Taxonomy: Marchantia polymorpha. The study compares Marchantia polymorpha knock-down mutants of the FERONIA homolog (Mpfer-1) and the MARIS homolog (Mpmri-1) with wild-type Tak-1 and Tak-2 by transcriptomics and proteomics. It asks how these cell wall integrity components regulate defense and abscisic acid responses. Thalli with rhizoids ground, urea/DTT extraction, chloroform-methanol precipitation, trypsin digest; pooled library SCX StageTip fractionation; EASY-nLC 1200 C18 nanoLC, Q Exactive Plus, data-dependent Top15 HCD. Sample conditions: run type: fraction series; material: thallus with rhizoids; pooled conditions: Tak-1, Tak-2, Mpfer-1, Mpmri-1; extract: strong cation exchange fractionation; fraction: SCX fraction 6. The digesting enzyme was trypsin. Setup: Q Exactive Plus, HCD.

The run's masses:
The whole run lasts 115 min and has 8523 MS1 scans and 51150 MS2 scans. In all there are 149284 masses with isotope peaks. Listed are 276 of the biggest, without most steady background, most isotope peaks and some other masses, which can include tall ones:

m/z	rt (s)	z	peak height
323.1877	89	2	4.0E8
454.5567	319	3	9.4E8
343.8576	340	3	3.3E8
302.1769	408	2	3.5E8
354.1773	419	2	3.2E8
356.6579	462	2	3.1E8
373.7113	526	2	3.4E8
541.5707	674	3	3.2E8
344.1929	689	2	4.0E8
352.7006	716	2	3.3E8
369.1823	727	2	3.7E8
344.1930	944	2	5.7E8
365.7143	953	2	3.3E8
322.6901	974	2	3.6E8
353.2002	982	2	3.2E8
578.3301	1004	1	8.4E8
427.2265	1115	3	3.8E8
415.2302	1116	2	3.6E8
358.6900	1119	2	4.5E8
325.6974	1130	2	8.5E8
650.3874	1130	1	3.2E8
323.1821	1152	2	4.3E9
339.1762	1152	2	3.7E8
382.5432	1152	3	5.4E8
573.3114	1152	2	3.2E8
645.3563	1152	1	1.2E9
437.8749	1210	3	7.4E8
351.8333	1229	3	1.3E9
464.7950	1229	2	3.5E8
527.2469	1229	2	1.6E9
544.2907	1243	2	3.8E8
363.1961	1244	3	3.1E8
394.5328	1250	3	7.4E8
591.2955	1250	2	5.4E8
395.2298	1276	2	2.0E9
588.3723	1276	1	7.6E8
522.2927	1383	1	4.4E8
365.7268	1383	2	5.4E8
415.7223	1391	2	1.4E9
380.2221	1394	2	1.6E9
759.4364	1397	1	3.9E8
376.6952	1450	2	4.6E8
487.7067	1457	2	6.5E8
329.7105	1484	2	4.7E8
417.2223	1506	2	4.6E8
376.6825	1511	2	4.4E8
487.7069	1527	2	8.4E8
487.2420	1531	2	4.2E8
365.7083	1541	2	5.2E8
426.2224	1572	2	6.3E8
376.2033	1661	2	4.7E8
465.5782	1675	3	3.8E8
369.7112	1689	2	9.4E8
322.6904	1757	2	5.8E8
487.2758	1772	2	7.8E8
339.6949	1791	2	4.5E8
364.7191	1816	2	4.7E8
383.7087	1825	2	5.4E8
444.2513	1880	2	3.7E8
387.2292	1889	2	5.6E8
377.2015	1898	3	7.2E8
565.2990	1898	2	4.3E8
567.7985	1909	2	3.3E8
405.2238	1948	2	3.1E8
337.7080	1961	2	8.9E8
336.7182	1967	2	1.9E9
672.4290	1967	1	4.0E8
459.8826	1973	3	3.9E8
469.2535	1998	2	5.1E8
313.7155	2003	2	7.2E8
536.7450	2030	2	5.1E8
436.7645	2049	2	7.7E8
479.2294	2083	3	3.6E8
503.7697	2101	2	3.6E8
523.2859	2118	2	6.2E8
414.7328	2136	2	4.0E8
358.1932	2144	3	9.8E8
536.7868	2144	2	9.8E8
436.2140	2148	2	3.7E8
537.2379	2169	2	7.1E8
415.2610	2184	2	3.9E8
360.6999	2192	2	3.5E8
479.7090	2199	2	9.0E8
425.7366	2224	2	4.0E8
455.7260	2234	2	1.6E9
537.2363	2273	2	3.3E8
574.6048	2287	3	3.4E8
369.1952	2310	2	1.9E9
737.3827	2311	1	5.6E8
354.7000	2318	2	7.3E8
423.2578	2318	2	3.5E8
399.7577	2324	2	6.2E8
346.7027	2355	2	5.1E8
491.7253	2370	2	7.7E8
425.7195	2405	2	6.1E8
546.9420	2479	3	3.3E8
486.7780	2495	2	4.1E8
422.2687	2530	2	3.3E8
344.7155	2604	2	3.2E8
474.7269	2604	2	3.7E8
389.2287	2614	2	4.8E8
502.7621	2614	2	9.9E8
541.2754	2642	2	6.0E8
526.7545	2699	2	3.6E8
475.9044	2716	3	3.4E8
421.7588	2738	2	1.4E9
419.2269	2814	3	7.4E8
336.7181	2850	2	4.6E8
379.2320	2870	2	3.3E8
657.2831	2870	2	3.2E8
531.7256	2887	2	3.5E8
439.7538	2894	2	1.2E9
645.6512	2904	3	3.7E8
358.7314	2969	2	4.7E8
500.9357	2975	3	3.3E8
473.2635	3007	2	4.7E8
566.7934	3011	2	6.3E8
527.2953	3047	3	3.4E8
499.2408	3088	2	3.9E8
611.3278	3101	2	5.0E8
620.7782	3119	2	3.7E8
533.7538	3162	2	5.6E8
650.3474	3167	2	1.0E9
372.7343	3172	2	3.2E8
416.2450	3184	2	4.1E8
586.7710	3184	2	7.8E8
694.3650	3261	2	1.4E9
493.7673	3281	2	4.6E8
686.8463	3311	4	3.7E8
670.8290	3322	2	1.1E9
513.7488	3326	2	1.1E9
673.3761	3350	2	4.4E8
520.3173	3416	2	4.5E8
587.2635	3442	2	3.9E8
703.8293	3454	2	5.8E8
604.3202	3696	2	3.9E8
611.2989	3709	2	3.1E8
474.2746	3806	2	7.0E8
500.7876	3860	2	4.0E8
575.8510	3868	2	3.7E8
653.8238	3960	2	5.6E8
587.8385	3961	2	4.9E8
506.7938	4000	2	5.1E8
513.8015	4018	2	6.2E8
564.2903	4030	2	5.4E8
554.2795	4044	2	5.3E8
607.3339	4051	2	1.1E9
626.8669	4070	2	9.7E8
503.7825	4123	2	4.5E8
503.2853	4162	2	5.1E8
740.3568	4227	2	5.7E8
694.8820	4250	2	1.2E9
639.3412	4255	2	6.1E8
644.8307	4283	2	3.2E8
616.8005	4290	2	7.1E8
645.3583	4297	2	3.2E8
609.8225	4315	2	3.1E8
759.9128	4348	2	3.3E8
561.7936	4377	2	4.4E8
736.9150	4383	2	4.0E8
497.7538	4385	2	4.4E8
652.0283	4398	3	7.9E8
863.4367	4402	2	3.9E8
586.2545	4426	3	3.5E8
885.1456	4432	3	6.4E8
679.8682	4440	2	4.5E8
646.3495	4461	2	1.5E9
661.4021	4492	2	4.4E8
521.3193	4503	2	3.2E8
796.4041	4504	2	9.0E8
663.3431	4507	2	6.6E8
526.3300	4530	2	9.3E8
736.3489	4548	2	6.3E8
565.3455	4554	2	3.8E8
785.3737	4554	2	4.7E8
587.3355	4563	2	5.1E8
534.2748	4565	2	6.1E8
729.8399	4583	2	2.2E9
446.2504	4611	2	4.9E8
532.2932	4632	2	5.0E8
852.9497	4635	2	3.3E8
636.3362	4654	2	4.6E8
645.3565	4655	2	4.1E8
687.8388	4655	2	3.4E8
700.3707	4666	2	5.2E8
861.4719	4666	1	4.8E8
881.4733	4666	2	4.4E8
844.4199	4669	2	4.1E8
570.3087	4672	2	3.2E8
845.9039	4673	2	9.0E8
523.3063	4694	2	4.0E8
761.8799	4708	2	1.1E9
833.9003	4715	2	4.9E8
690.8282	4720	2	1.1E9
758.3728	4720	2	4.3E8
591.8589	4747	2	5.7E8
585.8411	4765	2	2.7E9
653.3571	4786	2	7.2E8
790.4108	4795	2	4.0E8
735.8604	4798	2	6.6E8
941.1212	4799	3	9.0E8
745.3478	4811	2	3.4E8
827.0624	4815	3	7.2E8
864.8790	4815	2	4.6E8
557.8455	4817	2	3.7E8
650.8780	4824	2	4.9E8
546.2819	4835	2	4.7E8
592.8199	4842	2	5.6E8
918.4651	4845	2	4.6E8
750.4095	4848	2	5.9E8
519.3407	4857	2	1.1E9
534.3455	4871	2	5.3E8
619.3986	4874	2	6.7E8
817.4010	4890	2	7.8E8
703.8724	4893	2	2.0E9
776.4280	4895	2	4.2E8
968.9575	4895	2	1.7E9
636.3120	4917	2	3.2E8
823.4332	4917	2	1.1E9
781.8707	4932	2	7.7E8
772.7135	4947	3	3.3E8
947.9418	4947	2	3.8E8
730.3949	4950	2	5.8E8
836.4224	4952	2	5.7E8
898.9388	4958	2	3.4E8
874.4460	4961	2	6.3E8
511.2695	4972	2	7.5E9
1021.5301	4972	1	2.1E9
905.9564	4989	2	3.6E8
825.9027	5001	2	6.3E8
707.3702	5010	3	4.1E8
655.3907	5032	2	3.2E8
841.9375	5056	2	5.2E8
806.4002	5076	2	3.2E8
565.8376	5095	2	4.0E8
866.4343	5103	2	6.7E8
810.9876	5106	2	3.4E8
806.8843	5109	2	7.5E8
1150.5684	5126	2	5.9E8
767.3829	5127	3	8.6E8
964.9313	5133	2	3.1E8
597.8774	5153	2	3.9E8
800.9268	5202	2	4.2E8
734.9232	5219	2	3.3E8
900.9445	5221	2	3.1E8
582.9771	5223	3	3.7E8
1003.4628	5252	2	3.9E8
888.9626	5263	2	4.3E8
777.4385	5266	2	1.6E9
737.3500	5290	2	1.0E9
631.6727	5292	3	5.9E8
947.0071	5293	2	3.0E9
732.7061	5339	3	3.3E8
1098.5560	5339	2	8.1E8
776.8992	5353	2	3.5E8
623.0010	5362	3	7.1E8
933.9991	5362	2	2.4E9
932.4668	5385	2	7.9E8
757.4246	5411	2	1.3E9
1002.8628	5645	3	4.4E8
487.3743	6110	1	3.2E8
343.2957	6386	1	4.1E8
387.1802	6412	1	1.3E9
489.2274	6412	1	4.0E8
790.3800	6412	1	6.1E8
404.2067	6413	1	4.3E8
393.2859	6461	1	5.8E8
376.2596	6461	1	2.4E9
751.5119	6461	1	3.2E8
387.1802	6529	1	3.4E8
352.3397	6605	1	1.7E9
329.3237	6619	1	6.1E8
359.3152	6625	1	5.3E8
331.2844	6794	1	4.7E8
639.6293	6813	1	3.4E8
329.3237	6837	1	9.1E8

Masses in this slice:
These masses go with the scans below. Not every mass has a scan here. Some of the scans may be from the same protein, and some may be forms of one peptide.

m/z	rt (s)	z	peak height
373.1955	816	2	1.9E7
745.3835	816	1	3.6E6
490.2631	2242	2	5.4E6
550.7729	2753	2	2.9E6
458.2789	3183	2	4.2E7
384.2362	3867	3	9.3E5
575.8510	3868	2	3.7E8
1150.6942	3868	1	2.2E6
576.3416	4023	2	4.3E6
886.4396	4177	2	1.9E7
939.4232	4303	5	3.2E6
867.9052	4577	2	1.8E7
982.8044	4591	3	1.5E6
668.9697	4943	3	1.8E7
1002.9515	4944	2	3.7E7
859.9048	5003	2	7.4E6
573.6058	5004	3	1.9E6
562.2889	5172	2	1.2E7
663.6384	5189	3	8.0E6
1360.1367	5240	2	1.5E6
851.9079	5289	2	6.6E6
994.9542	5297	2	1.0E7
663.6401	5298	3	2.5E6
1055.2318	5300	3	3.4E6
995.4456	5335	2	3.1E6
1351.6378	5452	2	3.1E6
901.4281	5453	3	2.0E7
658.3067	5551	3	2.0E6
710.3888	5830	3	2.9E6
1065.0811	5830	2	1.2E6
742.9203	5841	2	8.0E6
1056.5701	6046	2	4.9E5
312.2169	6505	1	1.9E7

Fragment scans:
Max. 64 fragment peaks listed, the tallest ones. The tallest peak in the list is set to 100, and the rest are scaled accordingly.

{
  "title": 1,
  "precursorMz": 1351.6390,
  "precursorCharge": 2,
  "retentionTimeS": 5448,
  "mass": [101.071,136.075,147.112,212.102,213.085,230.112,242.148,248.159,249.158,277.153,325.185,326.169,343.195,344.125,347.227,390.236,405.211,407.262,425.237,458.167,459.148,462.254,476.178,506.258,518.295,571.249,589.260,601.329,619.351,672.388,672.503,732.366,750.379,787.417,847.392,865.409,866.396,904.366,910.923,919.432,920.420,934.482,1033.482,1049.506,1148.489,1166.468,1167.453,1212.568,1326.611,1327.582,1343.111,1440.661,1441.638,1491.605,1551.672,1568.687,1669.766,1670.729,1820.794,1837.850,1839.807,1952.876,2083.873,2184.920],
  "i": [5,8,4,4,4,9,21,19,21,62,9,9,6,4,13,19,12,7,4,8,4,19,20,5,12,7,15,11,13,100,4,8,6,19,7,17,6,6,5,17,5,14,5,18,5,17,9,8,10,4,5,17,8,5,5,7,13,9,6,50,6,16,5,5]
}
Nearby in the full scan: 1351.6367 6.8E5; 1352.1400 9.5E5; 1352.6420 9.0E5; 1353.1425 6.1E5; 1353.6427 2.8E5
Candidates, best first:
#1 LYIQTMDPATQNNYDFDPLDVTK (confidence 0.99)
From: Catalase (AXG93_3415s1390, A0A176WER9)
Peak annotations: immonium Q at 101.071; immonium Y at 136.075; y1 at 147.112; QT-H2O internal at 212.102; DP internal at 213.085; QT internal at 230.112; IQ internal at 242.148; y2 at 248.159; a2 at 249.158; b2 at 277.153; IQT-H2O internal at 325.185; DPL internal at 326.169; IQT internal at 343.195; MDP internal at 344.125; y3 at 347.227; b3 at 390.236; YIQ internal at 405.211; PLDV internal at 425.237; y4 at 462.254; QTMD internal at 476.178; YIQT internal at 506.258; b4 at 518.295; b5-H2O at 601.329; y6 at 672.388; b6-H2O at 732.366; b6 at 750.379; y7 at 787.417; b7-H2O at 847.392; b7 at 865.409; y16-NH3++ at 910.923; y16++ at 919.432; y8 at 934.482; y9 at 1049.506; y20-NH3++ at 1148.489; y10 at 1212.568; y11 at 1326.611; parent-NH3++ at 1343.111; y12 at 1440.661; y13-NH3 at 1551.672; y14 at 1669.766; y16 at 1837.850; y17 at 1952.876

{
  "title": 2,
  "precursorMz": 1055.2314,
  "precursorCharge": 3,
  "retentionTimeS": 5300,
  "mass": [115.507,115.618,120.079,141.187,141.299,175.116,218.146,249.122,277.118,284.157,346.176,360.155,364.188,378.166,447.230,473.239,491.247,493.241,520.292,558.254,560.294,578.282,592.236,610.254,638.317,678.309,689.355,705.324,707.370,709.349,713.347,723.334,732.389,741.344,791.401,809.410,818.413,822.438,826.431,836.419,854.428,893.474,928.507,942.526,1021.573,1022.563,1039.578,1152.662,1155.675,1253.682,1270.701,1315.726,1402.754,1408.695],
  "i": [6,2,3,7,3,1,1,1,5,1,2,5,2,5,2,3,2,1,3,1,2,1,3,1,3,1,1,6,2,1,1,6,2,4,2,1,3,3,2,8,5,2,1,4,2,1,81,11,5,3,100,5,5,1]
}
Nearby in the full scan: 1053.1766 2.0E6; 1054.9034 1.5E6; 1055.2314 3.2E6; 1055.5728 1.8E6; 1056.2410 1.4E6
Candidates, best first: unassigned

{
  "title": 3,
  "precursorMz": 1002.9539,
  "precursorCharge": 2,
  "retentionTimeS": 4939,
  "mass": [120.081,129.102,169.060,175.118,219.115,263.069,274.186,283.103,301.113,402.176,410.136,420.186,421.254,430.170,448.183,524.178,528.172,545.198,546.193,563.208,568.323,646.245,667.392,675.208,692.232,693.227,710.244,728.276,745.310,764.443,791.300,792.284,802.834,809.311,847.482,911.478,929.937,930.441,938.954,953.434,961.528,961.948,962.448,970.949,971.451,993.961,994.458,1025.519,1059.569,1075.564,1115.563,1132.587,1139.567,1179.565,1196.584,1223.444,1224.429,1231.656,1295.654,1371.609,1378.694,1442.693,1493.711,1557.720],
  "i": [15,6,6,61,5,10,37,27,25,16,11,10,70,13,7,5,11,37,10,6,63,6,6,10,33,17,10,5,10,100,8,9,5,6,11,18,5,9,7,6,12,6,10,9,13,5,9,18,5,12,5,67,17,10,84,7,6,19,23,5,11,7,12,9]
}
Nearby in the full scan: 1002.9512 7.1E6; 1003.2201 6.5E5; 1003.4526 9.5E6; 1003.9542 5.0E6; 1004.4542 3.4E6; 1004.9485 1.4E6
Candidates, best first:
#1 EGNFDM(ox)VGNNM(ox)PVFFVR (confidence 0.99)
From: Catalase (AXG93_3415s1390, A0A176WER9)
Peak annotations: immonium F at 120.081; b2-H2O at 169.060; y1 at 175.118; DM(ox) internal at 263.069; y2 at 274.186; b3-H2O at 283.103; b3 at 301.113; FDM(ox) internal at 410.136; a4 at 420.186; y3 at 421.254; b4-H2O at 430.170; b4 at 448.183; NFDM(ox) internal at 524.178; b5-H2O at 545.198; b5 at 563.208; y4 at 568.323; b6-CH4SO at 646.245; y5 at 667.392; b6-H2O at 692.232; b6 at 710.244; b7-CH4SO at 745.310; y6 at 764.443; b7-H2O at 791.300; b7-NH3 at 792.284; b7 at 809.311; y7-CH4SO at 847.482; y7 at 911.478; y8-CH4SO at 961.528; parent-CH4SO++ at 970.949; parent-CH4SO++ iso1 at 971.451; y8 at 1025.519; y9-CH4SO at 1075.564; y10-CH4SO at 1132.587; y9 at 1139.567; y10-NH3 at 1179.565; y10 at 1196.584; b11-H2O at 1223.444; b11-NH3 at 1224.429; y11-CH4SO at 1231.656; y11 at 1295.654; y12-CH4SO at 1378.694; y12 at 1442.693; y13-CH4SO at 1493.711; y13 at 1557.720

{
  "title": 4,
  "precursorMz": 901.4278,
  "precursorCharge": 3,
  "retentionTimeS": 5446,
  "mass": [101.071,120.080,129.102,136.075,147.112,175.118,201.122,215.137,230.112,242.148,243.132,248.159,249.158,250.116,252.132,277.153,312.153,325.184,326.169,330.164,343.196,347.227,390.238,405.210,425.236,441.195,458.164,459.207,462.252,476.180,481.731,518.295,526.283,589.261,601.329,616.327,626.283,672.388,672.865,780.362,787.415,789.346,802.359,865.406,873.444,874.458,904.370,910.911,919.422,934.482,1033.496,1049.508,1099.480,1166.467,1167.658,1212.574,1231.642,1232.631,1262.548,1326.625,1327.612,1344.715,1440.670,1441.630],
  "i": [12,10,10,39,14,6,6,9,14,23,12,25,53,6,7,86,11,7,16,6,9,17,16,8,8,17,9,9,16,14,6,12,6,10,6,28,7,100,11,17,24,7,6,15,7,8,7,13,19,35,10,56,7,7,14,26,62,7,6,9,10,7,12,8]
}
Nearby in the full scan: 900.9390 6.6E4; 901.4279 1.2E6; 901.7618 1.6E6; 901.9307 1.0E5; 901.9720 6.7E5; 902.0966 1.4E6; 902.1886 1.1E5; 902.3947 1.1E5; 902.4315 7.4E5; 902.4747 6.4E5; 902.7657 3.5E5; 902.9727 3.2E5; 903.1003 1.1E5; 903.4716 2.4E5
The same neutral mass as scan 1, in a different charge state and at about the same time. Recurring here: that scan's y4, y6, y7, y8, y9, y10, y11 and y16++.
Candidates, best first:
#1 LYIQTMDPATQNNYDFDPLDVTK (confidence 0.99)
From: Catalase (AXG93_3415s1390, A0A176WER9)
Peak annotations: immonium Q at 101.071; immonium F at 120.080; y1-H2O at 129.102; immonium Y at 136.075; y1 at 147.112; VT internal at 201.122; QT internal at 230.112; IQ internal at 242.148; y2 at 248.159; a2 at 249.158; b2 at 277.153; IQT-H2O internal at 325.184; DPL internal at 326.169; IQT internal at 343.196; y3 at 347.227; b3 at 390.238; YIQ internal at 405.210; PLDV internal at 425.236; DPLD internal at 441.195; y4 at 462.252; QTMD internal at 476.180; b4 at 518.295; PLDVT internal at 526.283; b5-H2O at 601.329; PATQNN internal at 626.283; y6 at 672.388; y7 at 787.415; b7 at 865.406; y16-NH3++ at 910.911; y16++ at 919.422; y8 at 934.482; b9 at 1033.496; y9 at 1049.508; y10 at 1212.574; y11 at 1326.625

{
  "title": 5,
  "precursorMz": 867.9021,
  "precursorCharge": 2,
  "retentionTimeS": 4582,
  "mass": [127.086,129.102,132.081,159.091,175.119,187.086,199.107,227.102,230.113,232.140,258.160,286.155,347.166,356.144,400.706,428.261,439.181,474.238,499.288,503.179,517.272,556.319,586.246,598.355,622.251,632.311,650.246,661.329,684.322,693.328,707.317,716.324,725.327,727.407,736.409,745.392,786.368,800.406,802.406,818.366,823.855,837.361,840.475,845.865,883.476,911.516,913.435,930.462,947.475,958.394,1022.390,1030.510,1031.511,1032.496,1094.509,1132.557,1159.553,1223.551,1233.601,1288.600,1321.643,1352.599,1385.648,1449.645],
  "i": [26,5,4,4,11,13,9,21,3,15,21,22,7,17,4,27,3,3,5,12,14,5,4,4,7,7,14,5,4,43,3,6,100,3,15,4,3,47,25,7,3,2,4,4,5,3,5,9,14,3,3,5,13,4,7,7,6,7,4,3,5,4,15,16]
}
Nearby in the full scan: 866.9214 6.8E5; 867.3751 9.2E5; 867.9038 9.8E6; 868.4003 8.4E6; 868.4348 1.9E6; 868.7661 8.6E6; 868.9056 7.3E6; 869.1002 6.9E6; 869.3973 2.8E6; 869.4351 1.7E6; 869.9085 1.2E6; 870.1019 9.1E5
Candidates, best first:
#1 VWPEEM(ox)FPM(ox)QPVGR (confidence 0.99)
From: Catalase (AXG93_3415s1390, A0A176WER9)
Peak annotations: immonium W at 159.091; y1 at 175.119; PE-CO internal at 199.107; PE internal at 227.102; y2 at 232.140; a2 at 258.160; b2 at 286.155; PEE internal at 356.144; y7++ at 400.706; y4 at 428.261; y8++ at 474.238; PEEM(ox) internal at 503.179; y5 at 556.319; PEEM(ox)F internal at 650.246; y12-CH4SO++ at 693.328; y12-H2O++ at 716.324; y12++ at 725.327; y7-CH4SO at 736.409; y13-CH4SO++ at 786.368; y7 at 800.406; y13++ at 818.366; y8-CH4SO at 883.476; y8 at 947.475; y9-CH4SO at 1030.510; y9 at 1094.509; y10-CH4SO at 1159.553; y10 at 1223.551; y11-CH4SO at 1288.600; y11 at 1352.599; y12-CH4SO at 1385.648; y12 at 1449.645

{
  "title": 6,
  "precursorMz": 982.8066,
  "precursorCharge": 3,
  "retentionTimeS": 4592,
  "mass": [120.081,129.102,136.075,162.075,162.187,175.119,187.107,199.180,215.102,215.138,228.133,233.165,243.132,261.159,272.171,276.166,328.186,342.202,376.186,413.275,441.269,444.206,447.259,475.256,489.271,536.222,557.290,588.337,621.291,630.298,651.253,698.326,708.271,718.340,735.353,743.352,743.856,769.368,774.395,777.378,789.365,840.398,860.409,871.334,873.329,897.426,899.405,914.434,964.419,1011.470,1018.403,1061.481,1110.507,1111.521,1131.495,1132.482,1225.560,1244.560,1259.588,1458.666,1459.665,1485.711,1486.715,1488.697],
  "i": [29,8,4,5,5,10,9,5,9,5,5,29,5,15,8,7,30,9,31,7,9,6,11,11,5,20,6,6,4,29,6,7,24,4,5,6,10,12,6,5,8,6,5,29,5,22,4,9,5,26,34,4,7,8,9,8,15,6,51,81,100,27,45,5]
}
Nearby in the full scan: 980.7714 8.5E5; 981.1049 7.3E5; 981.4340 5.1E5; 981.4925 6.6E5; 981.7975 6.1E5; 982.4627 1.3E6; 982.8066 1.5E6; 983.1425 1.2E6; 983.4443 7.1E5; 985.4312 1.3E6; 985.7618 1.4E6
Candidates, best first:
#1 TDINLEEVKPSSTSSVPTNSAAFSSYSK (confidence 0.90)
From: Uncharacterized protein (AXG93_3218s1190, A0A176WH45)
Peak annotations: immonium F at 120.081; y1-H2O at 129.102; immonium Y at 136.075; b4 at 444.206; b5 at 557.290; y12-H2O++ at 621.291; y12++ at 630.298; y6 at 718.340; y7 at 789.365; y8 at 860.409; b8-NH3 at 897.426; b8 at 914.434; y10 at 1061.481; y12 at 1259.588

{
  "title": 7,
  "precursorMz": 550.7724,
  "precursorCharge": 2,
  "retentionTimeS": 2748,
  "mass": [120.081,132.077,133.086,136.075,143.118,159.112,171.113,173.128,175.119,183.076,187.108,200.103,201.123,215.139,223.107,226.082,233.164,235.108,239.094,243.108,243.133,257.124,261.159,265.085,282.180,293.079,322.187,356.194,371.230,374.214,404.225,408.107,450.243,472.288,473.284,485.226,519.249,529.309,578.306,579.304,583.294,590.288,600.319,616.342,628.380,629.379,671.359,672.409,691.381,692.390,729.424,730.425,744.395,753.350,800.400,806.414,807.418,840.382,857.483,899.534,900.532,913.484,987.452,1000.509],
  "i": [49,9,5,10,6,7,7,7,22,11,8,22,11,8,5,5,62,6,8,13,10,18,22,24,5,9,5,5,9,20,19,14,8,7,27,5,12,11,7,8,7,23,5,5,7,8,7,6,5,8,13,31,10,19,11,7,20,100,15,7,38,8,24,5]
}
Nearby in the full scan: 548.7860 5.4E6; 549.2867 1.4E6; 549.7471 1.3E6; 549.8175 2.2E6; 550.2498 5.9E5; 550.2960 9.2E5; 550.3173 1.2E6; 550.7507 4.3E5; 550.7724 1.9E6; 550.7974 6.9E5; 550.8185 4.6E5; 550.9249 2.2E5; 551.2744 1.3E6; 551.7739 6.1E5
Candidates, best first:
#1 IFSYADTQR (confidence 0.99)
From: Catalase (AXG93_3415s1390, A0A176WER9)
Peak annotations: immonium F at 120.081; immonium Y at 136.075; y1 at 175.119; a2 at 233.164; FS internal at 235.108; b2 at 261.159; y3 at 404.225; y8-H2O++ at 485.226; y4 at 519.249; y5 at 590.288; y6 at 753.350; y7 at 840.382; y8 at 987.452

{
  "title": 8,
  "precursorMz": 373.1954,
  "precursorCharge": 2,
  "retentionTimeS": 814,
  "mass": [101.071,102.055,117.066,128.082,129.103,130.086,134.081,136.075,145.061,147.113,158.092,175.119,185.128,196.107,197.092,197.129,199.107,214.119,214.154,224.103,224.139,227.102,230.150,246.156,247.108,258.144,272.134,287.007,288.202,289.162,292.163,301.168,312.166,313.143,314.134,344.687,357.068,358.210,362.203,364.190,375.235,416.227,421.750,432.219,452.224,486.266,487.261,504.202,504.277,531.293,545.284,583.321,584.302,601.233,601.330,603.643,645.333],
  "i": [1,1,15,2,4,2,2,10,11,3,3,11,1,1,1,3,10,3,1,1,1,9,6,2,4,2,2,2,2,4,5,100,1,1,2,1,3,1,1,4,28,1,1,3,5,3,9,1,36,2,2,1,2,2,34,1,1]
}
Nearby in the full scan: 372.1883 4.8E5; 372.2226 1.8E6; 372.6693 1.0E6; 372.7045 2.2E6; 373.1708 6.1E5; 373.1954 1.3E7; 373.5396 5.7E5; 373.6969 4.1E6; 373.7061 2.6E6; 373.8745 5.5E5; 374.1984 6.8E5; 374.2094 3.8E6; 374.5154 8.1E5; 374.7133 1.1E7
Candidates, best first:
#1 GSPESIR (confidence 0.98)
From: Catalase (AXG93_3415s1390, A0A176WER9)
Peak annotations: immonium E at 102.055; a2 at 117.066; b2 at 145.061; y1-NH3 at 158.092; y1 at 175.119; PE-CO internal at 199.107; a3 at 214.119; b3-H2O at 224.103; PE internal at 227.102; y2 at 288.202; y5-H2O++ at 292.163; y5++ at 301.168; SPE internal at 314.134; y6++ at 344.687; y3-NH3 at 358.210; parent-H2O++ at 364.190; y3 at 375.235; y4-H2O at 486.266; y4 at 504.277; y5-H2O at 583.321; y5-NH3 at 584.302; y5 at 601.330

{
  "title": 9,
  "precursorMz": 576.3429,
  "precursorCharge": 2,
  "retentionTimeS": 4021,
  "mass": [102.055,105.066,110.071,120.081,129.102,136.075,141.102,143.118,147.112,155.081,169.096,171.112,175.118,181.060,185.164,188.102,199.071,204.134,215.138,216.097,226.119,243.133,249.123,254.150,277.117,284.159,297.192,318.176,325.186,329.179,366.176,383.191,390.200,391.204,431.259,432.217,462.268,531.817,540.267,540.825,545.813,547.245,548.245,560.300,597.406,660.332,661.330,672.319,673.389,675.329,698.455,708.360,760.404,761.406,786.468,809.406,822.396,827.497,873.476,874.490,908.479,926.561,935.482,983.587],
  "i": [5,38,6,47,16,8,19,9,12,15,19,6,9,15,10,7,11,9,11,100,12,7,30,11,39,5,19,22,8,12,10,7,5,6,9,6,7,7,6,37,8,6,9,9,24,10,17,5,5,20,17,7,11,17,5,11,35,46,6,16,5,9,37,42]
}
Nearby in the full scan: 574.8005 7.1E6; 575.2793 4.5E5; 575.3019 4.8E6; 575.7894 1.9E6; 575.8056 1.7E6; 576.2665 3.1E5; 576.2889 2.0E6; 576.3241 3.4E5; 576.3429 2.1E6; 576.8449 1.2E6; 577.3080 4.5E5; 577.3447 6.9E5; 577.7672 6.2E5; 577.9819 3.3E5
Candidates, best first:
#1 APGVQ(deam)TPLIVR (confidence 0.99)
From: Catalase (AXG93_3415s1390, A0A176WER9)
Peak annotations: a2 at 141.102; b2 at 169.096; y1 at 175.118; b3 at 226.119; PGV internal at 254.150; a4 at 297.192; b4 at 325.186; PGVQ(deam) internal at 383.191; y10-H2O++ at 531.817; y10++ at 540.825; y5 at 597.406; y6 at 698.455; y7 at 827.497; y8 at 926.561; y9 at 983.587

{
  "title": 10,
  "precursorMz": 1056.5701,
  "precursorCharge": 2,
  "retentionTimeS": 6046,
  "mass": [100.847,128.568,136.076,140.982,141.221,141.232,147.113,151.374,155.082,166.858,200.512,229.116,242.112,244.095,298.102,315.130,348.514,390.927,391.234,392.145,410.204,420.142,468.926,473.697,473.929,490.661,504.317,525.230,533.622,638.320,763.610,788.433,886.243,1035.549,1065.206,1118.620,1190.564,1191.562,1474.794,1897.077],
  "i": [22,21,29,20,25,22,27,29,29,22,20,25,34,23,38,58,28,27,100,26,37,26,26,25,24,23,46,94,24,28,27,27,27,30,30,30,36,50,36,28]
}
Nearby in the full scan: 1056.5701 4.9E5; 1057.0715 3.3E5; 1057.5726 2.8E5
Candidates, best first:
#1 (pyro)-QVAQDIQDLDSSLLVLPFK (confidence 0.90)
From: AB hydrolase-1 domain-containing protein (AXG93_4225s1090, A0A176WU22)
Peak annotations: y1 at 147.113; AQD internal at 315.130; y3 at 391.234; b4 at 410.204; y4 at 504.317; b5 at 525.230; b6 at 638.320

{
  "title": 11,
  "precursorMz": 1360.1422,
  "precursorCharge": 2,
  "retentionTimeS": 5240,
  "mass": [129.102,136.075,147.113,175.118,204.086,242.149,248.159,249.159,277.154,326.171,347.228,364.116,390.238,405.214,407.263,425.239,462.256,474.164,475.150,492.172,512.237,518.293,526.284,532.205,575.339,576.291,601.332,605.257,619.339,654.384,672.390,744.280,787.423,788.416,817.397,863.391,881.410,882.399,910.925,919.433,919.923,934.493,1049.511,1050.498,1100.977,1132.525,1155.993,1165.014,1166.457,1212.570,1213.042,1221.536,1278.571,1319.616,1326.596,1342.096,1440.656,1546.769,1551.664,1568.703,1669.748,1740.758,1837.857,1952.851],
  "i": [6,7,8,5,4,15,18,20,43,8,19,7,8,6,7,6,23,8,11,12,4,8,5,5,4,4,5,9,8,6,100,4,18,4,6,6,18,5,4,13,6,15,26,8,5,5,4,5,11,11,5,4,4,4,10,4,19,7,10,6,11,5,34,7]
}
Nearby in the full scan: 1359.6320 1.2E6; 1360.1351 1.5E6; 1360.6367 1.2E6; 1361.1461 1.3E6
Candidates, best first:
#1 LYIQTM(ox)DPATQNNYDFDPLDVTK as its M+1 isotope (confidence 0.99)
From: Catalase (AXG93_3415s1390, A0A176WER9)
Peak annotations: y1-H2O at 129.102; immonium Y at 136.075; y1 at 147.113; IQ internal at 242.149; y2 at 248.159; a2 at 249.159; b2 at 277.154; DPL internal at 326.171; y3 at 347.228; TM(ox)D internal at 364.116; b3 at 390.238; YIQ internal at 405.214; PLDV internal at 425.239; y4 at 462.256; QTM(ox)D internal at 492.172; b4 at 518.293; PLDVT internal at 526.284; y5 at 575.339; b5-H2O at 601.332; b5 at 619.339; y6-H2O at 654.384; y6 at 672.390; y7 at 787.423; b7-H2O at 863.391; b7 at 881.410; y16-NH3++ at 910.925; y16++ at 919.433; y8 at 934.493; b9 at 1049.511; y19++ at 1100.977; b10-H2O at 1132.525; y20-H2O++ at 1155.993; y20++ at 1165.014; y10 at 1212.570; y21-NH3++ at 1213.042; y21++ at 1221.536; y11 at 1326.596; y12 at 1440.656; y13 at 1568.703; b14 at 1669.748; y16 at 1837.857; y17 at 1952.851

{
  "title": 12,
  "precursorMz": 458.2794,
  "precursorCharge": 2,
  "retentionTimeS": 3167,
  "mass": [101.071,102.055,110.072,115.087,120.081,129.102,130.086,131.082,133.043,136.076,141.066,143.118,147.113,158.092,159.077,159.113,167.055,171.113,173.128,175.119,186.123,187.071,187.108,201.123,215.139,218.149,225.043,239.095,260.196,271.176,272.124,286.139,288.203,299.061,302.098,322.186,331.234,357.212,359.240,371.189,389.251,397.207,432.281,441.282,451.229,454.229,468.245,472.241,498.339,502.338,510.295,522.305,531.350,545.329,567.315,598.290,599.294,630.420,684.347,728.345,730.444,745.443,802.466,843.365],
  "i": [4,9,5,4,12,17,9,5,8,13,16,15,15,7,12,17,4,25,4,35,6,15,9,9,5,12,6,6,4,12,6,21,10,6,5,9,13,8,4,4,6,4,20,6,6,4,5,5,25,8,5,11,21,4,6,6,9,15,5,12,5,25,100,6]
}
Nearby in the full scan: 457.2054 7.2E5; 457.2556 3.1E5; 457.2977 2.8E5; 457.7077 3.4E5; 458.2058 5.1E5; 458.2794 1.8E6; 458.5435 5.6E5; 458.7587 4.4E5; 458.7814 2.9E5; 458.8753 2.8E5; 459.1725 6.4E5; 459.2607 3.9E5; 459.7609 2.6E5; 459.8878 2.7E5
Candidates, best first:
#1 IGDVVTLAK (confidence 0.99)
From: Small ribosomal subunit protein uS17c (AXG93_115s1400, A0A176W5W3)
Peak annotations: y1-H2O at 129.102; y1-NH3 at 130.086; a2 at 143.118; y1 at 147.113; b2 at 171.113; y2-NH3 at 201.123; TL internal at 215.139; y2 at 218.149; GDV internal at 272.124; b3 at 286.139; y3 at 331.234; y4 at 432.281; y5 at 531.350; b6-H2O at 567.315; y6 at 630.420; y7 at 745.443; y8 at 802.466
Looks chimeric with: ADDLLITR [z=2] - y1 at 175.119; b2 at 187.071; b3 at 302.098; y3 at 389.251; y4 at 502.338; y6 at 730.444

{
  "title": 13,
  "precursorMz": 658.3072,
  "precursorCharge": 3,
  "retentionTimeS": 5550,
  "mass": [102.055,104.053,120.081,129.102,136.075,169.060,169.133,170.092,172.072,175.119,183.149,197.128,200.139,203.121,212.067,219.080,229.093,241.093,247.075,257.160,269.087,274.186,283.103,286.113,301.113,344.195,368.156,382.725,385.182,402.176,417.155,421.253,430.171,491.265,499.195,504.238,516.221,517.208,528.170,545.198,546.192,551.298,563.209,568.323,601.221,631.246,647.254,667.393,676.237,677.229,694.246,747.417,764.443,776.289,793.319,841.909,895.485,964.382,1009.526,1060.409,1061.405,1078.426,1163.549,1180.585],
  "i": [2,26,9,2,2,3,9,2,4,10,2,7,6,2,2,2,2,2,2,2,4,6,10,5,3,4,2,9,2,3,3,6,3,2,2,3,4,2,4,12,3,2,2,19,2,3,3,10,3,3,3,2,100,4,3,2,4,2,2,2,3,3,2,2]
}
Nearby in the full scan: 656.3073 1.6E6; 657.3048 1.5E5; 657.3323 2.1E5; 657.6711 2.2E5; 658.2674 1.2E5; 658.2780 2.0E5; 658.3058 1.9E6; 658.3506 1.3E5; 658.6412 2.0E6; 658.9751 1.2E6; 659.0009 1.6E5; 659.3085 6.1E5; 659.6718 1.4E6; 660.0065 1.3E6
Compared with scan 3, this peptide measures about 31.99 Da lighter. Shared peaks include scan 3's b3, b5, y1, y2, y3, y4, y5 and y6.
Candidates, best first:
#1 EGNFDMVGNNMPVFFVR (confidence 0.99)
From: Catalase (AXG93_3415s1390, A0A176WER9)
Peak annotations: a1 at 102.055; immonium M at 104.053; immonium F at 120.081; b2-H2O at 169.060; PV-CO internal at 169.133; GN internal at 172.072; y1 at 175.119; PV internal at 197.128; DM-CO internal at 219.080; NN internal at 229.093; DM internal at 247.075; y2-NH3 at 257.160; y2 at 274.186; b3-H2O at 283.103; GNN internal at 286.113; b3 at 301.113; PVF internal at 344.195; y6++ at 382.725; VGNN internal at 385.182; GNNM internal at 417.155; y3 at 421.253; b4-H2O at 430.171; PVFF internal at 491.265; b5-H2O at 545.198; y4-NH3 at 551.298; b5 at 563.209; y4 at 568.323; y5 at 667.393; b6-H2O at 676.237; b6-NH3 at 677.229; b6 at 694.246; y6-NH3 at 747.417; y6 at 764.443; b7-NH3 at 776.289; b7 at 793.319; y7 at 895.485; b9 at 964.382; y8 at 1009.526; b10-H2O at 1060.409; b10-NH3 at 1061.405; b10 at 1078.426; y10 at 1180.585

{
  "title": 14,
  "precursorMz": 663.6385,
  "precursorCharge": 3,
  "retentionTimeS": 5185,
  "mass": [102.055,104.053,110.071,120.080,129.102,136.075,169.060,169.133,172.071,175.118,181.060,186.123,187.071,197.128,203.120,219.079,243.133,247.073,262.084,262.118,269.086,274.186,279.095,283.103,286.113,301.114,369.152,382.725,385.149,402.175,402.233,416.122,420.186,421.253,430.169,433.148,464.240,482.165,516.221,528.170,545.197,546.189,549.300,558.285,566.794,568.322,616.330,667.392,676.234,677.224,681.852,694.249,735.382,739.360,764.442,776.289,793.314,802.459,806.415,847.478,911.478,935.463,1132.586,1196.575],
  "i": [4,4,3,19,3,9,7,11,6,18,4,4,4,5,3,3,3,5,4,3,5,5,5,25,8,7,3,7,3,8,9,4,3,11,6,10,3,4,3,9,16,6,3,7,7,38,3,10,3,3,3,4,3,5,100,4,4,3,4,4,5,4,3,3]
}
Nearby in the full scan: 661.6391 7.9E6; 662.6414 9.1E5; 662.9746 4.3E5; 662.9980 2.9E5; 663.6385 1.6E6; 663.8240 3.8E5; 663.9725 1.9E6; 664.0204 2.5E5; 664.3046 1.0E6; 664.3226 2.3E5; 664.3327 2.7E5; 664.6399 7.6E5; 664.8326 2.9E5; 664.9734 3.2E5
Compared with scan 3, this peptide measures about 16.00 Da lighter. The peaks in common include scan 3's y1, y2, y3, y4, y5, y6, y7 and y10. Shifted by that mass: that scan's b6 to 694.249, b7 to 793.314.
Candidates, best first:
#1 EGNFDMVGNNM(ox)PVFFVR (confidence 0.99)
From: Catalase (AXG93_3415s1390, A0A176WER9)
Peak annotations: a1 at 102.055; immonium M at 104.053; immonium F at 120.080; b2-H2O at 169.060; PV-CO internal at 169.133; GN internal at 172.071; y1 at 175.118; b2 at 187.071; PV internal at 197.128; DM-CO internal at 219.079; DM internal at 247.073; NM(ox) internal at 262.084; NF internal at 262.118; y2 at 274.186; b3-H2O at 283.103; GNN internal at 286.113; b3 at 301.114; y6++ at 382.725; y3 at 421.253; b4-H2O at 430.169; GNNM(ox) internal at 433.148; b5-H2O at 545.197; y4 at 568.322; y5 at 667.392; b6-H2O at 676.234; b6-NH3 at 677.224; b6 at 694.249; y6 at 764.442; b7-NH3 at 776.289; b7 at 793.314; y7-CH4SO at 847.478; y7 at 911.478; y10-CH4SO at 1132.586; y10 at 1196.575

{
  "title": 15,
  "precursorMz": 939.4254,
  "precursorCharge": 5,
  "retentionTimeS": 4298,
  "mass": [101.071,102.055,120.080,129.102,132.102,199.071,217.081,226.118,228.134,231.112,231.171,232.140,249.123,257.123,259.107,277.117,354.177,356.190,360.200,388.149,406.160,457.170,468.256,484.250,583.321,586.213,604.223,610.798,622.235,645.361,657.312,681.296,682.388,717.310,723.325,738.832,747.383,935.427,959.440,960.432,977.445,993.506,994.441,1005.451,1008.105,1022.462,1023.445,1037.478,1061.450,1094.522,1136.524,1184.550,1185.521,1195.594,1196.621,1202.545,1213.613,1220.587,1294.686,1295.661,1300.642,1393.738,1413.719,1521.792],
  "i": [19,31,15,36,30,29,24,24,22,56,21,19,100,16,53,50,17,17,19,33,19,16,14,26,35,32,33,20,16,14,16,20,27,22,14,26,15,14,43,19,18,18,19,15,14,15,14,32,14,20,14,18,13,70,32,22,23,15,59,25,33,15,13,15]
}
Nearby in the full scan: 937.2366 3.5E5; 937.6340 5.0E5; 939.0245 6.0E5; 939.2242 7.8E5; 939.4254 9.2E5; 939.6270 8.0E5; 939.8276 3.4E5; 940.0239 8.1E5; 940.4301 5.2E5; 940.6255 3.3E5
Candidates, best first: unknown

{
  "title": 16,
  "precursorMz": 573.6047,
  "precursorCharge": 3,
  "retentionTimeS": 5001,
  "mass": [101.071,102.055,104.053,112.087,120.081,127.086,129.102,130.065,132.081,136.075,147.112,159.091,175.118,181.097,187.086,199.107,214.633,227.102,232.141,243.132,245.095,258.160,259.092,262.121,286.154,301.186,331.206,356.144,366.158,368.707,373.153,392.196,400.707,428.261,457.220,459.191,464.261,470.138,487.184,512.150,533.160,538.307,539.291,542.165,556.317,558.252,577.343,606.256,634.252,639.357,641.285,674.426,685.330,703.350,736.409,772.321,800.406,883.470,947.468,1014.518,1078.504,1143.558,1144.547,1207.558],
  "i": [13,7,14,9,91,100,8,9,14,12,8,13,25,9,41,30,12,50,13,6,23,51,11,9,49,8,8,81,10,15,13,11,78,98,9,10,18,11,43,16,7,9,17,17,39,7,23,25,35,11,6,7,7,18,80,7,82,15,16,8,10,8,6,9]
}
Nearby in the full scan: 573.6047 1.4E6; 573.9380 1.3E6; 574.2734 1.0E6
Against scan 5, this peptide measures about 16.00 Da lighter. Recurring here: scan 5's b2, y1, y2, y4, y5, y7, y7++ and y8. Shifted by that mass: scan 5's y9 to 1078.504, y10 to 1207.558.
Candidates, best first:
#1 VWPEEMFPM(ox)QPVGR (confidence 0.99)
From: Catalase (AXG93_3415s1390, A0A176WER9)
Peak annotations: immonium Q at 101.071; immonium E at 102.055; immonium M at 104.053; immonium R-NH3 at 112.087; immonium F at 120.081; immonium W at 159.091; y1 at 175.118; PE-CO internal at 199.107; y4++ at 214.633; PE internal at 227.102; y2 at 232.141; PM(ox) internal at 245.095; a2 at 258.160; EE internal at 259.092; b2 at 286.154; y3 at 331.206; PEE internal at 356.144; y7-CH4SO++ at 368.707; PM(ox)Q internal at 373.153; y7-NH3++ at 392.196; y7++ at 400.707; y4 at 428.261; PEEM internal at 487.184; y5-NH3 at 539.291; y5 at 556.317; PEEMF internal at 634.252; y6-CH4SO at 639.357; b5 at 641.285; y6 at 703.350; y7-CH4SO at 736.409; b6 at 772.321; y7 at 800.406; y8-CH4SO at 883.470; y8 at 947.468; y9-CH4SO at 1014.518; y9 at 1078.504; y10-CH4SO at 1143.558; y10 at 1207.558

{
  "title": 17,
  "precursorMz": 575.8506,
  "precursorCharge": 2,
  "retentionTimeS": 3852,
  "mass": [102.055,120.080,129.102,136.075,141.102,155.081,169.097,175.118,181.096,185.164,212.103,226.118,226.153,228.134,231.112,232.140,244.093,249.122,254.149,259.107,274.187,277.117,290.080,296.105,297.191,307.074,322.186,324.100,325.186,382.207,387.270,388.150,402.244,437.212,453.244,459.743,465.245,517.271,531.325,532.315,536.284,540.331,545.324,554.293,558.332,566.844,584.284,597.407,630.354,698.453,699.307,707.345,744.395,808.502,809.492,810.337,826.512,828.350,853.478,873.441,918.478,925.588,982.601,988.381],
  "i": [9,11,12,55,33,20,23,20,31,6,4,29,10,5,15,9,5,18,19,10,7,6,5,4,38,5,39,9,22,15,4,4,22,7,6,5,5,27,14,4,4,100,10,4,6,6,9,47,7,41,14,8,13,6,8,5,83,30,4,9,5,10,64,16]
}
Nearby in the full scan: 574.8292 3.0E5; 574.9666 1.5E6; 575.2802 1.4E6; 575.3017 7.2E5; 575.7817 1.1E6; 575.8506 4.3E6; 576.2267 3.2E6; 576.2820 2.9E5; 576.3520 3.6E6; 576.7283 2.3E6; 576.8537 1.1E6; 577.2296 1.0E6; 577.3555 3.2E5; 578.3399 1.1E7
Against scan 9, this peptide measures about 0.98 Da lighter. Shared peaks include that scan's b2, b3, b4, y1, y5 and y6. Shifted by that mass, divided by the ion's charge: that scan's y7 to 826.512, y8 to 925.588, y9 to 982.601, y10++ to 540.331.
Candidates, best first:
#1 APGVQTPLIVR (confidence 0.99)
From: Catalase (AXG93_3415s1390, A0A176WER9)
Peak annotations: a2 at 141.102; PG internal at 155.081; b2 at 169.097; y1 at 175.118; b3 at 226.118; VQ internal at 228.134; PGV internal at 254.149; y2 at 274.187; a4 at 297.191; b4 at 325.186; PGVQ internal at 382.207; y3 at 387.270; b5 at 453.244; y10-H2O++ at 531.325; b6-H2O at 536.284; y10++ at 540.331; b6 at 554.293; parent-H2O++ at 566.844; y5 at 597.407; y6 at 698.453; y7-H2O at 808.502; y7-NH3 at 809.492; y7 at 826.512; y8 at 925.588; y9 at 982.601

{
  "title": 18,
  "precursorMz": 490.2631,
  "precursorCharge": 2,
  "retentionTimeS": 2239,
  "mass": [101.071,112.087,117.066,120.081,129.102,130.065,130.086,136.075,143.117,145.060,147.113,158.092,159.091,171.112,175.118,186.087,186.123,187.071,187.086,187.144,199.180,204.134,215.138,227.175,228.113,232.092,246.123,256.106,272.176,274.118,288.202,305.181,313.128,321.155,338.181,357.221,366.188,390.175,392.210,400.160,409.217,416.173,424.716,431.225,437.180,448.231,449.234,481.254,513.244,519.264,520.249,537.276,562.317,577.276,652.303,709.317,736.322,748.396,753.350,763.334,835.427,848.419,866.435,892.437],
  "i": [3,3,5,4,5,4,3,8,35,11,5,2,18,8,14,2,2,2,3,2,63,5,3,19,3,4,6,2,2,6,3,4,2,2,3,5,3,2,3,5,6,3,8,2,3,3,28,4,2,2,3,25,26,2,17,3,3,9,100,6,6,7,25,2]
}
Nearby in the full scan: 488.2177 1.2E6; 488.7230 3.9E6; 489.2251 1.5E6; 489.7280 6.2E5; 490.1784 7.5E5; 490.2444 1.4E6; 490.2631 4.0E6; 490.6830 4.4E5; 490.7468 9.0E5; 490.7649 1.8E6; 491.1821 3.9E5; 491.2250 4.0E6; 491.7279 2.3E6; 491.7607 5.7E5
Candidates, best first:
#1 ILTDQAYR (confidence 0.99)
From: AB hydrolase-1 domain-containing protein (AXG93_4225s1090, A0A176WU22)
Peak annotations: immonium Q at 101.071; immonium R-NH3 at 112.087; immonium Y at 136.075; y1-NH3 at 158.092; y1 at 175.118; LT-CO internal at 187.144; a2 at 199.180; LT internal at 215.138; b2 at 227.175; y2-NH3 at 321.155; y2 at 338.181; y3 at 409.217; TDQA internal at 416.173; y7-H2O++ at 424.716; parent-H2O++ at 481.254; y4-H2O at 519.264; y4-NH3 at 520.249; y4 at 537.276; y5 at 652.303; y6-NH3 at 736.322; y6 at 753.350; y7-H2O at 848.419; y7 at 866.435

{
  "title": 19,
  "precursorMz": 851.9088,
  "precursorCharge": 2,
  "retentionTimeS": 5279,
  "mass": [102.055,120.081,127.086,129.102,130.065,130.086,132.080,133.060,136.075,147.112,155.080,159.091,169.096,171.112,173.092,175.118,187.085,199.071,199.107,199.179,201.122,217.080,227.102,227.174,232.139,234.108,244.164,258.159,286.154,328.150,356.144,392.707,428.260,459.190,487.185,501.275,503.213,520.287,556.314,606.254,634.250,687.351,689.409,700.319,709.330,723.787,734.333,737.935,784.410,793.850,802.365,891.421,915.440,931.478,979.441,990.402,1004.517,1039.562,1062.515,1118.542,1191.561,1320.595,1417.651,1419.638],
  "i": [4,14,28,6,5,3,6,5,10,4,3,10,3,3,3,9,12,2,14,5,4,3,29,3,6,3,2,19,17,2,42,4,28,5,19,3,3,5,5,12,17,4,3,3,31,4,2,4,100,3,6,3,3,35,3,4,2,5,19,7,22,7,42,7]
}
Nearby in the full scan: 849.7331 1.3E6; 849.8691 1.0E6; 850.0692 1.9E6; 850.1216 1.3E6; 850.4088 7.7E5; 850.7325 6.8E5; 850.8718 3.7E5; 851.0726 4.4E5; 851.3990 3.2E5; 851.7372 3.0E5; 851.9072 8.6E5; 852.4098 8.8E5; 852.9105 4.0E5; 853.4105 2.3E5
Against scan 16, this peptide measures about 15.99 Da lighter. The peaks in common include scan 16's b2, y1, y2, y4 and y5. Shifted by that mass, divided by the ion's charge: scan 16's y6 to 687.351, y7 to 784.410, y7++ to 392.707, y8 to 931.478, y9 to 1062.515.
Candidates, best first:
#1 VWPEEMFPMQPVGR (confidence 0.99)
From: Catalase (AXG93_3415s1390, A0A176WER9)
Peak annotations: immonium E at 102.055; immonium F at 120.081; immonium W at 159.091; y1 at 175.118; PE-CO internal at 199.107; PE internal at 227.102; y2 at 232.139; a2 at 258.159; b2 at 286.154; PEE internal at 356.144; y7++ at 392.707; y4 at 428.260; PEEM internal at 487.185; y5 at 556.314; PEEMF internal at 634.250; y6 at 687.351; y12-H2O++ at 700.319; y12++ at 709.330; y7 at 784.410; y13-NH3++ at 793.850; y13++ at 802.365; y8 at 931.478; y9 at 1062.515; y10 at 1191.561; y11 at 1320.595; y12 at 1417.651

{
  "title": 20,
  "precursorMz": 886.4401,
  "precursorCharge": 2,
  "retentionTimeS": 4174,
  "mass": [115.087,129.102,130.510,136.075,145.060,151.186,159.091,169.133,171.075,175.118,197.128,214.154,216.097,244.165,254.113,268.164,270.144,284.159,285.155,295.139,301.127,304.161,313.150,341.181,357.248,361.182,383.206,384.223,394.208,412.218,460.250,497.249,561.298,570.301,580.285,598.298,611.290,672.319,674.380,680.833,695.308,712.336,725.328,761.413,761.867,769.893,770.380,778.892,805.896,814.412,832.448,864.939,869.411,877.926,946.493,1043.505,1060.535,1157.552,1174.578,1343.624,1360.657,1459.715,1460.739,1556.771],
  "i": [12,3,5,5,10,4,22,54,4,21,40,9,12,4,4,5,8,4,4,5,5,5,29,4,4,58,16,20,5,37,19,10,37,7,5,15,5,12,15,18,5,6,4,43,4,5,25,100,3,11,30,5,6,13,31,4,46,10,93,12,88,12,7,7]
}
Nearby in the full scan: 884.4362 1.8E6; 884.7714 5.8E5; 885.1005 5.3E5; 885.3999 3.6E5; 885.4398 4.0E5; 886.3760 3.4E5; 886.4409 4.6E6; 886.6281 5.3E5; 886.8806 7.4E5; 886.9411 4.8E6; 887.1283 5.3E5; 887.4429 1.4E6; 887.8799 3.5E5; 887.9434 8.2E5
Candidates, best first:
#1 SGAPVWNNNASLTVGER (confidence 0.99)
From: Catalase (AXG93_3415s1390, A0A176WER9)
Peak annotations: b2 at 145.060; immonium W at 159.091; PV-CO internal at 169.133; y1 at 175.118; PV internal at 197.128; b3 at 216.097; APV internal at 268.164; a4 at 285.155; b4-H2O at 295.139; WN internal at 301.127; y2 at 304.161; b4 at 313.150; y3 at 361.182; PVW internal at 383.206; a5 at 384.223; b5-H2O at 394.208; b5 at 412.218; y4 at 460.250; PVWN internal at 497.249; y5 at 561.298; a6 at 570.301; b6-H2O at 580.285; b6 at 598.298; PVWNN internal at 611.290; y12-NH3++ at 672.319; y6 at 674.380; y12++ at 680.833; b7-NH3 at 695.308; b7 at 712.336; y7 at 761.413; y14-H2O++ at 769.893; y14-NH3++ at 770.380; y14++ at 778.892; y15-NH3++ at 805.896; y15++ at 814.412; y8 at 832.448; parent-NH3++ at 877.926; y9 at 946.493; y10-NH3 at 1043.505; y10 at 1060.535; y11-NH3 at 1157.552; y11 at 1174.578; y12-NH3 at 1343.624; y12 at 1360.657; y13 at 1459.715; y14 at 1556.771

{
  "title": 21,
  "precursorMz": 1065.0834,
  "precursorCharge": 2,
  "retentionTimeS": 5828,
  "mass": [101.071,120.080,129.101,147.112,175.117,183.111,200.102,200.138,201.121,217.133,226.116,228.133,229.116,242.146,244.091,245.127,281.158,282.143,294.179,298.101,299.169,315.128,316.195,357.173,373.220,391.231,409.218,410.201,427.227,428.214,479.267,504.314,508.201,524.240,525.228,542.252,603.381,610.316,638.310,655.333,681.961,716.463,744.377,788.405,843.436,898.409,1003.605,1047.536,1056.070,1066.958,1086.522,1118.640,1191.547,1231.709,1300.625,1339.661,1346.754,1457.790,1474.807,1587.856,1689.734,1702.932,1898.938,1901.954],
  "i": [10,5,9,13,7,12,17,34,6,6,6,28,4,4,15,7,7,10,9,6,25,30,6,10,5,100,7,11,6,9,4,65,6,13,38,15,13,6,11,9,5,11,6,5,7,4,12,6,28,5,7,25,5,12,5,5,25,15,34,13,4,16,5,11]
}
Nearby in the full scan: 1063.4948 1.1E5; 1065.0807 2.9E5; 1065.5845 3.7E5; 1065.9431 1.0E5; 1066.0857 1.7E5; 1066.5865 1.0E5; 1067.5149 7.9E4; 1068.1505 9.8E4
Against scan 10, the neutral mass is about 17.03 Da heavier. Shared peaks include scan 10's y1, y3 and y4. Shifted by that mass: that scan's b4 to 427.227, b5 to 542.252, b6 to 655.333.
Candidates, best first:
#1 QVAQDIQDLDSSLLVLPFK (confidence 0.99)
From: AB hydrolase-1 domain-containing protein (AXG93_4225s1090, A0A176WU22)
Peak annotations: a1 at 101.071; immonium F at 120.080; y1-H2O at 129.101; y1 at 147.112; SL-H2O internal at 183.111; AQ internal at 200.102; a2 at 200.138; SL internal at 201.121; PF-CO internal at 217.133; b2 at 228.133; DI internal at 229.116; IQ internal at 242.146; QD internal at 244.091; PF internal at 245.127; b3-H2O at 281.158; b3-NH3 at 282.143; y2 at 294.179; b3 at 299.169; AQD internal at 315.128; QDI internal at 357.173; y3-H2O at 373.220; y3 at 391.231; b4-H2O at 409.218; b4-NH3 at 410.201; b4 at 427.227; AQDI internal at 428.214; y4 at 504.314; b5-H2O at 524.240; b5-NH3 at 525.228; b5 at 542.252; y5 at 603.381; b6-NH3 at 638.310; b6 at 655.333; y6 at 716.463; y15-NH3++ at 843.436; b8 at 898.409; y9 at 1003.605; parent-H2O++ at 1056.070; y10 at 1118.640; y11 at 1231.709; y12 at 1346.754; y13-NH3 at 1457.790; y13 at 1474.807; y15 at 1702.932

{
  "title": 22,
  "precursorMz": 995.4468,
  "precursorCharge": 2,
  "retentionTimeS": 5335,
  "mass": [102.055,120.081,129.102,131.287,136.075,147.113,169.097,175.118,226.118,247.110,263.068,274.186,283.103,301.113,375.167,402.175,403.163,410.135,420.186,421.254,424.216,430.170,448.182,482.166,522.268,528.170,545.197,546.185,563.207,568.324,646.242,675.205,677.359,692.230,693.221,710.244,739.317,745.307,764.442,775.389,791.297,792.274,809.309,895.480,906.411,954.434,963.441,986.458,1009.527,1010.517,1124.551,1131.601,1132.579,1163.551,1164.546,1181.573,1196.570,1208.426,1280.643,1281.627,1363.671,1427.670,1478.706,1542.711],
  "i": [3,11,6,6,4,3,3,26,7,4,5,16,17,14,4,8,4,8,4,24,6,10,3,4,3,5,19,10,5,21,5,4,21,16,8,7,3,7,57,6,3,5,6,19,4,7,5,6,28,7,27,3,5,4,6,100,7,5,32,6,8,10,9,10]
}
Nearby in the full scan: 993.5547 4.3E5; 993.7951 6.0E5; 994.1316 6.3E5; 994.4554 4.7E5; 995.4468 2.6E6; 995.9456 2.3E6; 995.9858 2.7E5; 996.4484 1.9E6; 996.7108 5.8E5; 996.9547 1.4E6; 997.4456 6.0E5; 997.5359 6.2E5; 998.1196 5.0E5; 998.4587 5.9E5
Compared with scan 14, the neutral mass is about 0.99 Da heavier. The peaks in common include scan 14's b3, y1, y2, y3, y4 and y6.
Candidates, best first:
#1 EGNFDM(ox)VGN(deam)NMPVFFVR (confidence 0.70)
#2 EGNFDM(ox)VGNN(deam)MPVFFVR (confidence 0.30)
From: Catalase (AXG93_3415s1390, A0A176WER9)
Peak annotations for the first candidate: a1 at 102.055; immonium F at 120.081; y1 at 175.118; M(ox)V internal at 247.110; DM(ox) internal at 263.068; y2 at 274.186; b3-H2O at 283.103; b3 at 301.113; FDM(ox) internal at 410.135; a4 at 420.186; y3 at 421.254; b4-H2O at 430.170; b4 at 448.182; b5-H2O at 545.197; b5-NH3 at 546.185; b5 at 563.207; y4 at 568.324; b6-CH4SO at 646.242; b6-H2O at 692.230; b6-NH3 at 693.221; b6 at 710.244; y6 at 764.442; b7-H2O at 791.297; b7 at 809.309; y7 at 895.480; parent-CH4SO++ at 963.441; y8 at 1009.527; y9 at 1124.551; y10-NH3 at 1164.546; y10 at 1181.573; b11-H2O at 1208.426; y11 at 1280.643; y12-CH4SO at 1363.671; y12 at 1427.670; y13-CH4SO at 1478.706; y13 at 1542.711

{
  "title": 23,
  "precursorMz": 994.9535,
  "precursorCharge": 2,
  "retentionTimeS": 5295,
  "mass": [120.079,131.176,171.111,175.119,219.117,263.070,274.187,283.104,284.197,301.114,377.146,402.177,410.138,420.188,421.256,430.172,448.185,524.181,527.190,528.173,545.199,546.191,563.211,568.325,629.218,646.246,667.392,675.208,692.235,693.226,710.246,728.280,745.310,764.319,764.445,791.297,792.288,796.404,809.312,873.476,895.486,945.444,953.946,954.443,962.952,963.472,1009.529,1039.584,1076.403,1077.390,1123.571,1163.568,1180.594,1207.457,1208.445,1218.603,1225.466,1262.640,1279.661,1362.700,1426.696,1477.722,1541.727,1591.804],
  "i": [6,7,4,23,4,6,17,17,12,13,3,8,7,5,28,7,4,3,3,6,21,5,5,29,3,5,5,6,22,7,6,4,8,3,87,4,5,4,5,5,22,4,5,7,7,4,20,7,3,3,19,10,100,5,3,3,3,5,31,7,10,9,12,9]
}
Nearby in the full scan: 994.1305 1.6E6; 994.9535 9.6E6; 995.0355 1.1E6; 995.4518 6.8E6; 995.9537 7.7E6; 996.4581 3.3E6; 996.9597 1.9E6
The same neutral mass as scan 14, at another charge, but 2 min later. A modification may sit on another residue here, which would move the fragments between the two sites. The peaks in common include scan 14's b3, y1, y2, y3, y4, y5 and y6.
Candidates, best first:
#1 EGNFDM(ox)VGNNMPVFFVR (confidence 0.99)
From: Catalase (AXG93_3415s1390, A0A176WER9)
Peak annotations: immonium F at 120.079; y1 at 175.119; DM(ox) internal at 263.070; y2 at 274.187; b3-H2O at 283.104; b3 at 301.114; NFD internal at 377.146; FDM(ox) internal at 410.138; a4 at 420.188; y3 at 421.256; b4-H2O at 430.172; b4 at 448.185; NFDM(ox) internal at 524.181; b5-H2O at 545.199; b5 at 563.211; y4 at 568.325; b6-CH4SO at 646.246; y5 at 667.392; b6-H2O at 692.235; b6 at 710.246; b7-CH4SO at 745.310; y6 at 764.445; b7-H2O at 791.297; b7-NH3 at 792.288; b7 at 809.312; y7 at 895.486; parent-CH4SO++ at 962.952; y8 at 1009.529; b10-H2O at 1076.403; b10-NH3 at 1077.390; y9 at 1123.571; y10-NH3 at 1163.568; y10 at 1180.594; b11-H2O at 1207.457; b11-NH3 at 1208.445; b11 at 1225.466; y11-NH3 at 1262.640; y11 at 1279.661; y12-CH4SO at 1362.700; y12 at 1426.696; y13-CH4SO at 1477.722; y13 at 1541.727

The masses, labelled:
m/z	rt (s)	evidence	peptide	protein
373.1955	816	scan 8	GSPESIR	Catalase (A0A176WER9)
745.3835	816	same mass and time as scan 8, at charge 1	GSPESIR	Catalase (A0A176WER9)
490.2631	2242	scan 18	ILTDQAYR	AB hydrolase-1 domain-containing protein (A0A176WU22)
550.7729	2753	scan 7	IFSYADTQR	Catalase (A0A176WER9)
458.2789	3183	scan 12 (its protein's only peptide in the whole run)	IGDVVTLAK	Small ribosomal subunit protein uS17c (A0A176W5W3) (rests on one peptide)
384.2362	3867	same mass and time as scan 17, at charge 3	APGVQTPLIVR	Catalase (A0A176WER9)
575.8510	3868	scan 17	APGVQTPLIVR	Catalase (A0A176WER9)
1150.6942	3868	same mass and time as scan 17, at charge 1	APGVQTPLIVR	Catalase (A0A176WER9)
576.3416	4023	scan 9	APGVQ(deam)TPLIVR	Catalase (A0A176WER9)
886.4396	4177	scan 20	SGAPVWNNNASLTVGER	Catalase (A0A176WER9)
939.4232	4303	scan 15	unknown	-
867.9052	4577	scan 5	VWPEEM(ox)FPM(ox)QPVGR	Catalase (A0A176WER9)
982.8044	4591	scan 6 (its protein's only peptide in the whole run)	TDINLEEVKPSSTSSVPTNSAAFSSYSK	Uncharacterized protein (A0A176WH45) (rests on one peptide)
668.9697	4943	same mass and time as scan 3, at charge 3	EGNFDM(ox)VGNNM(ox)PVFFVR	Catalase (A0A176WER9)
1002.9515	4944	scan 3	EGNFDM(ox)VGNNM(ox)PVFFVR	Catalase (A0A176WER9)
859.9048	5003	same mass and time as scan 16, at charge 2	VWPEEMFPM(ox)QPVGR	Catalase (A0A176WER9)
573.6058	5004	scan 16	VWPEEMFPM(ox)QPVGR	Catalase (A0A176WER9)
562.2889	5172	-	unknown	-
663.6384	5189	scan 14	EGNFDMVGNNM(ox)PVFFVR	Catalase (A0A176WER9)
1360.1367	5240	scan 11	LYIQTM(ox)DPATQNNYDFDPLDVTK as its M+1 isotope	Catalase (A0A176WER9)
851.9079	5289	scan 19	VWPEEMFPMQPVGR	Catalase (A0A176WER9)
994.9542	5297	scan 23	EGNFDM(ox)VGNNMPVFFVR	Catalase (A0A176WER9)
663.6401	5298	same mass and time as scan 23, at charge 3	EGNFDM(ox)VGNNMPVFFVR	Catalase (A0A176WER9)
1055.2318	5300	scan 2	unknown	-
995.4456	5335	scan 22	EGNFDM(ox)VGN(deam)NMPVFFVR (site uncertain)	Catalase (A0A176WER9)
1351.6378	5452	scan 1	LYIQTMDPATQNNYDFDPLDVTK	Catalase (A0A176WER9)
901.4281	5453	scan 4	LYIQTMDPATQNNYDFDPLDVTK	Catalase (A0A176WER9)
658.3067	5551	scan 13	EGNFDMVGNNMPVFFVR	Catalase (A0A176WER9)
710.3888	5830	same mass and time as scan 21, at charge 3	QVAQDIQDLDSSLLVLPFK	AB hydrolase-1 domain-containing protein (A0A176WU22)
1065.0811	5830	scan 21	QVAQDIQDLDSSLLVLPFK	AB hydrolase-1 domain-containing protein (A0A176WU22)
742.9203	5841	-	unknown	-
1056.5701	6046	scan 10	(pyro)-QVAQDIQDLDSSLLVLPFK	AB hydrolase-1 domain-containing protein (A0A176WU22)
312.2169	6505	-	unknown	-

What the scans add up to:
- Scans 1, 3, 4, 5, 7, 8, 9, 11, 13, 14, 16, 17, 19, 20, 22 and 23: 7 peptides of Catalase (AXG93_3415s1390, A0A176WER9). These scans cover residues 86-102, 157-167, 176-182, 195-211, 334-370 and 410-418 of its 557 residues.
- Scans 10, 18 and 21: 2 peptides of AB hydrolase-1 domain-containing protein (AXG93_4225s1090, A0A176WU22). These scans cover residues 201-219 and 391-398 of its 514 residues.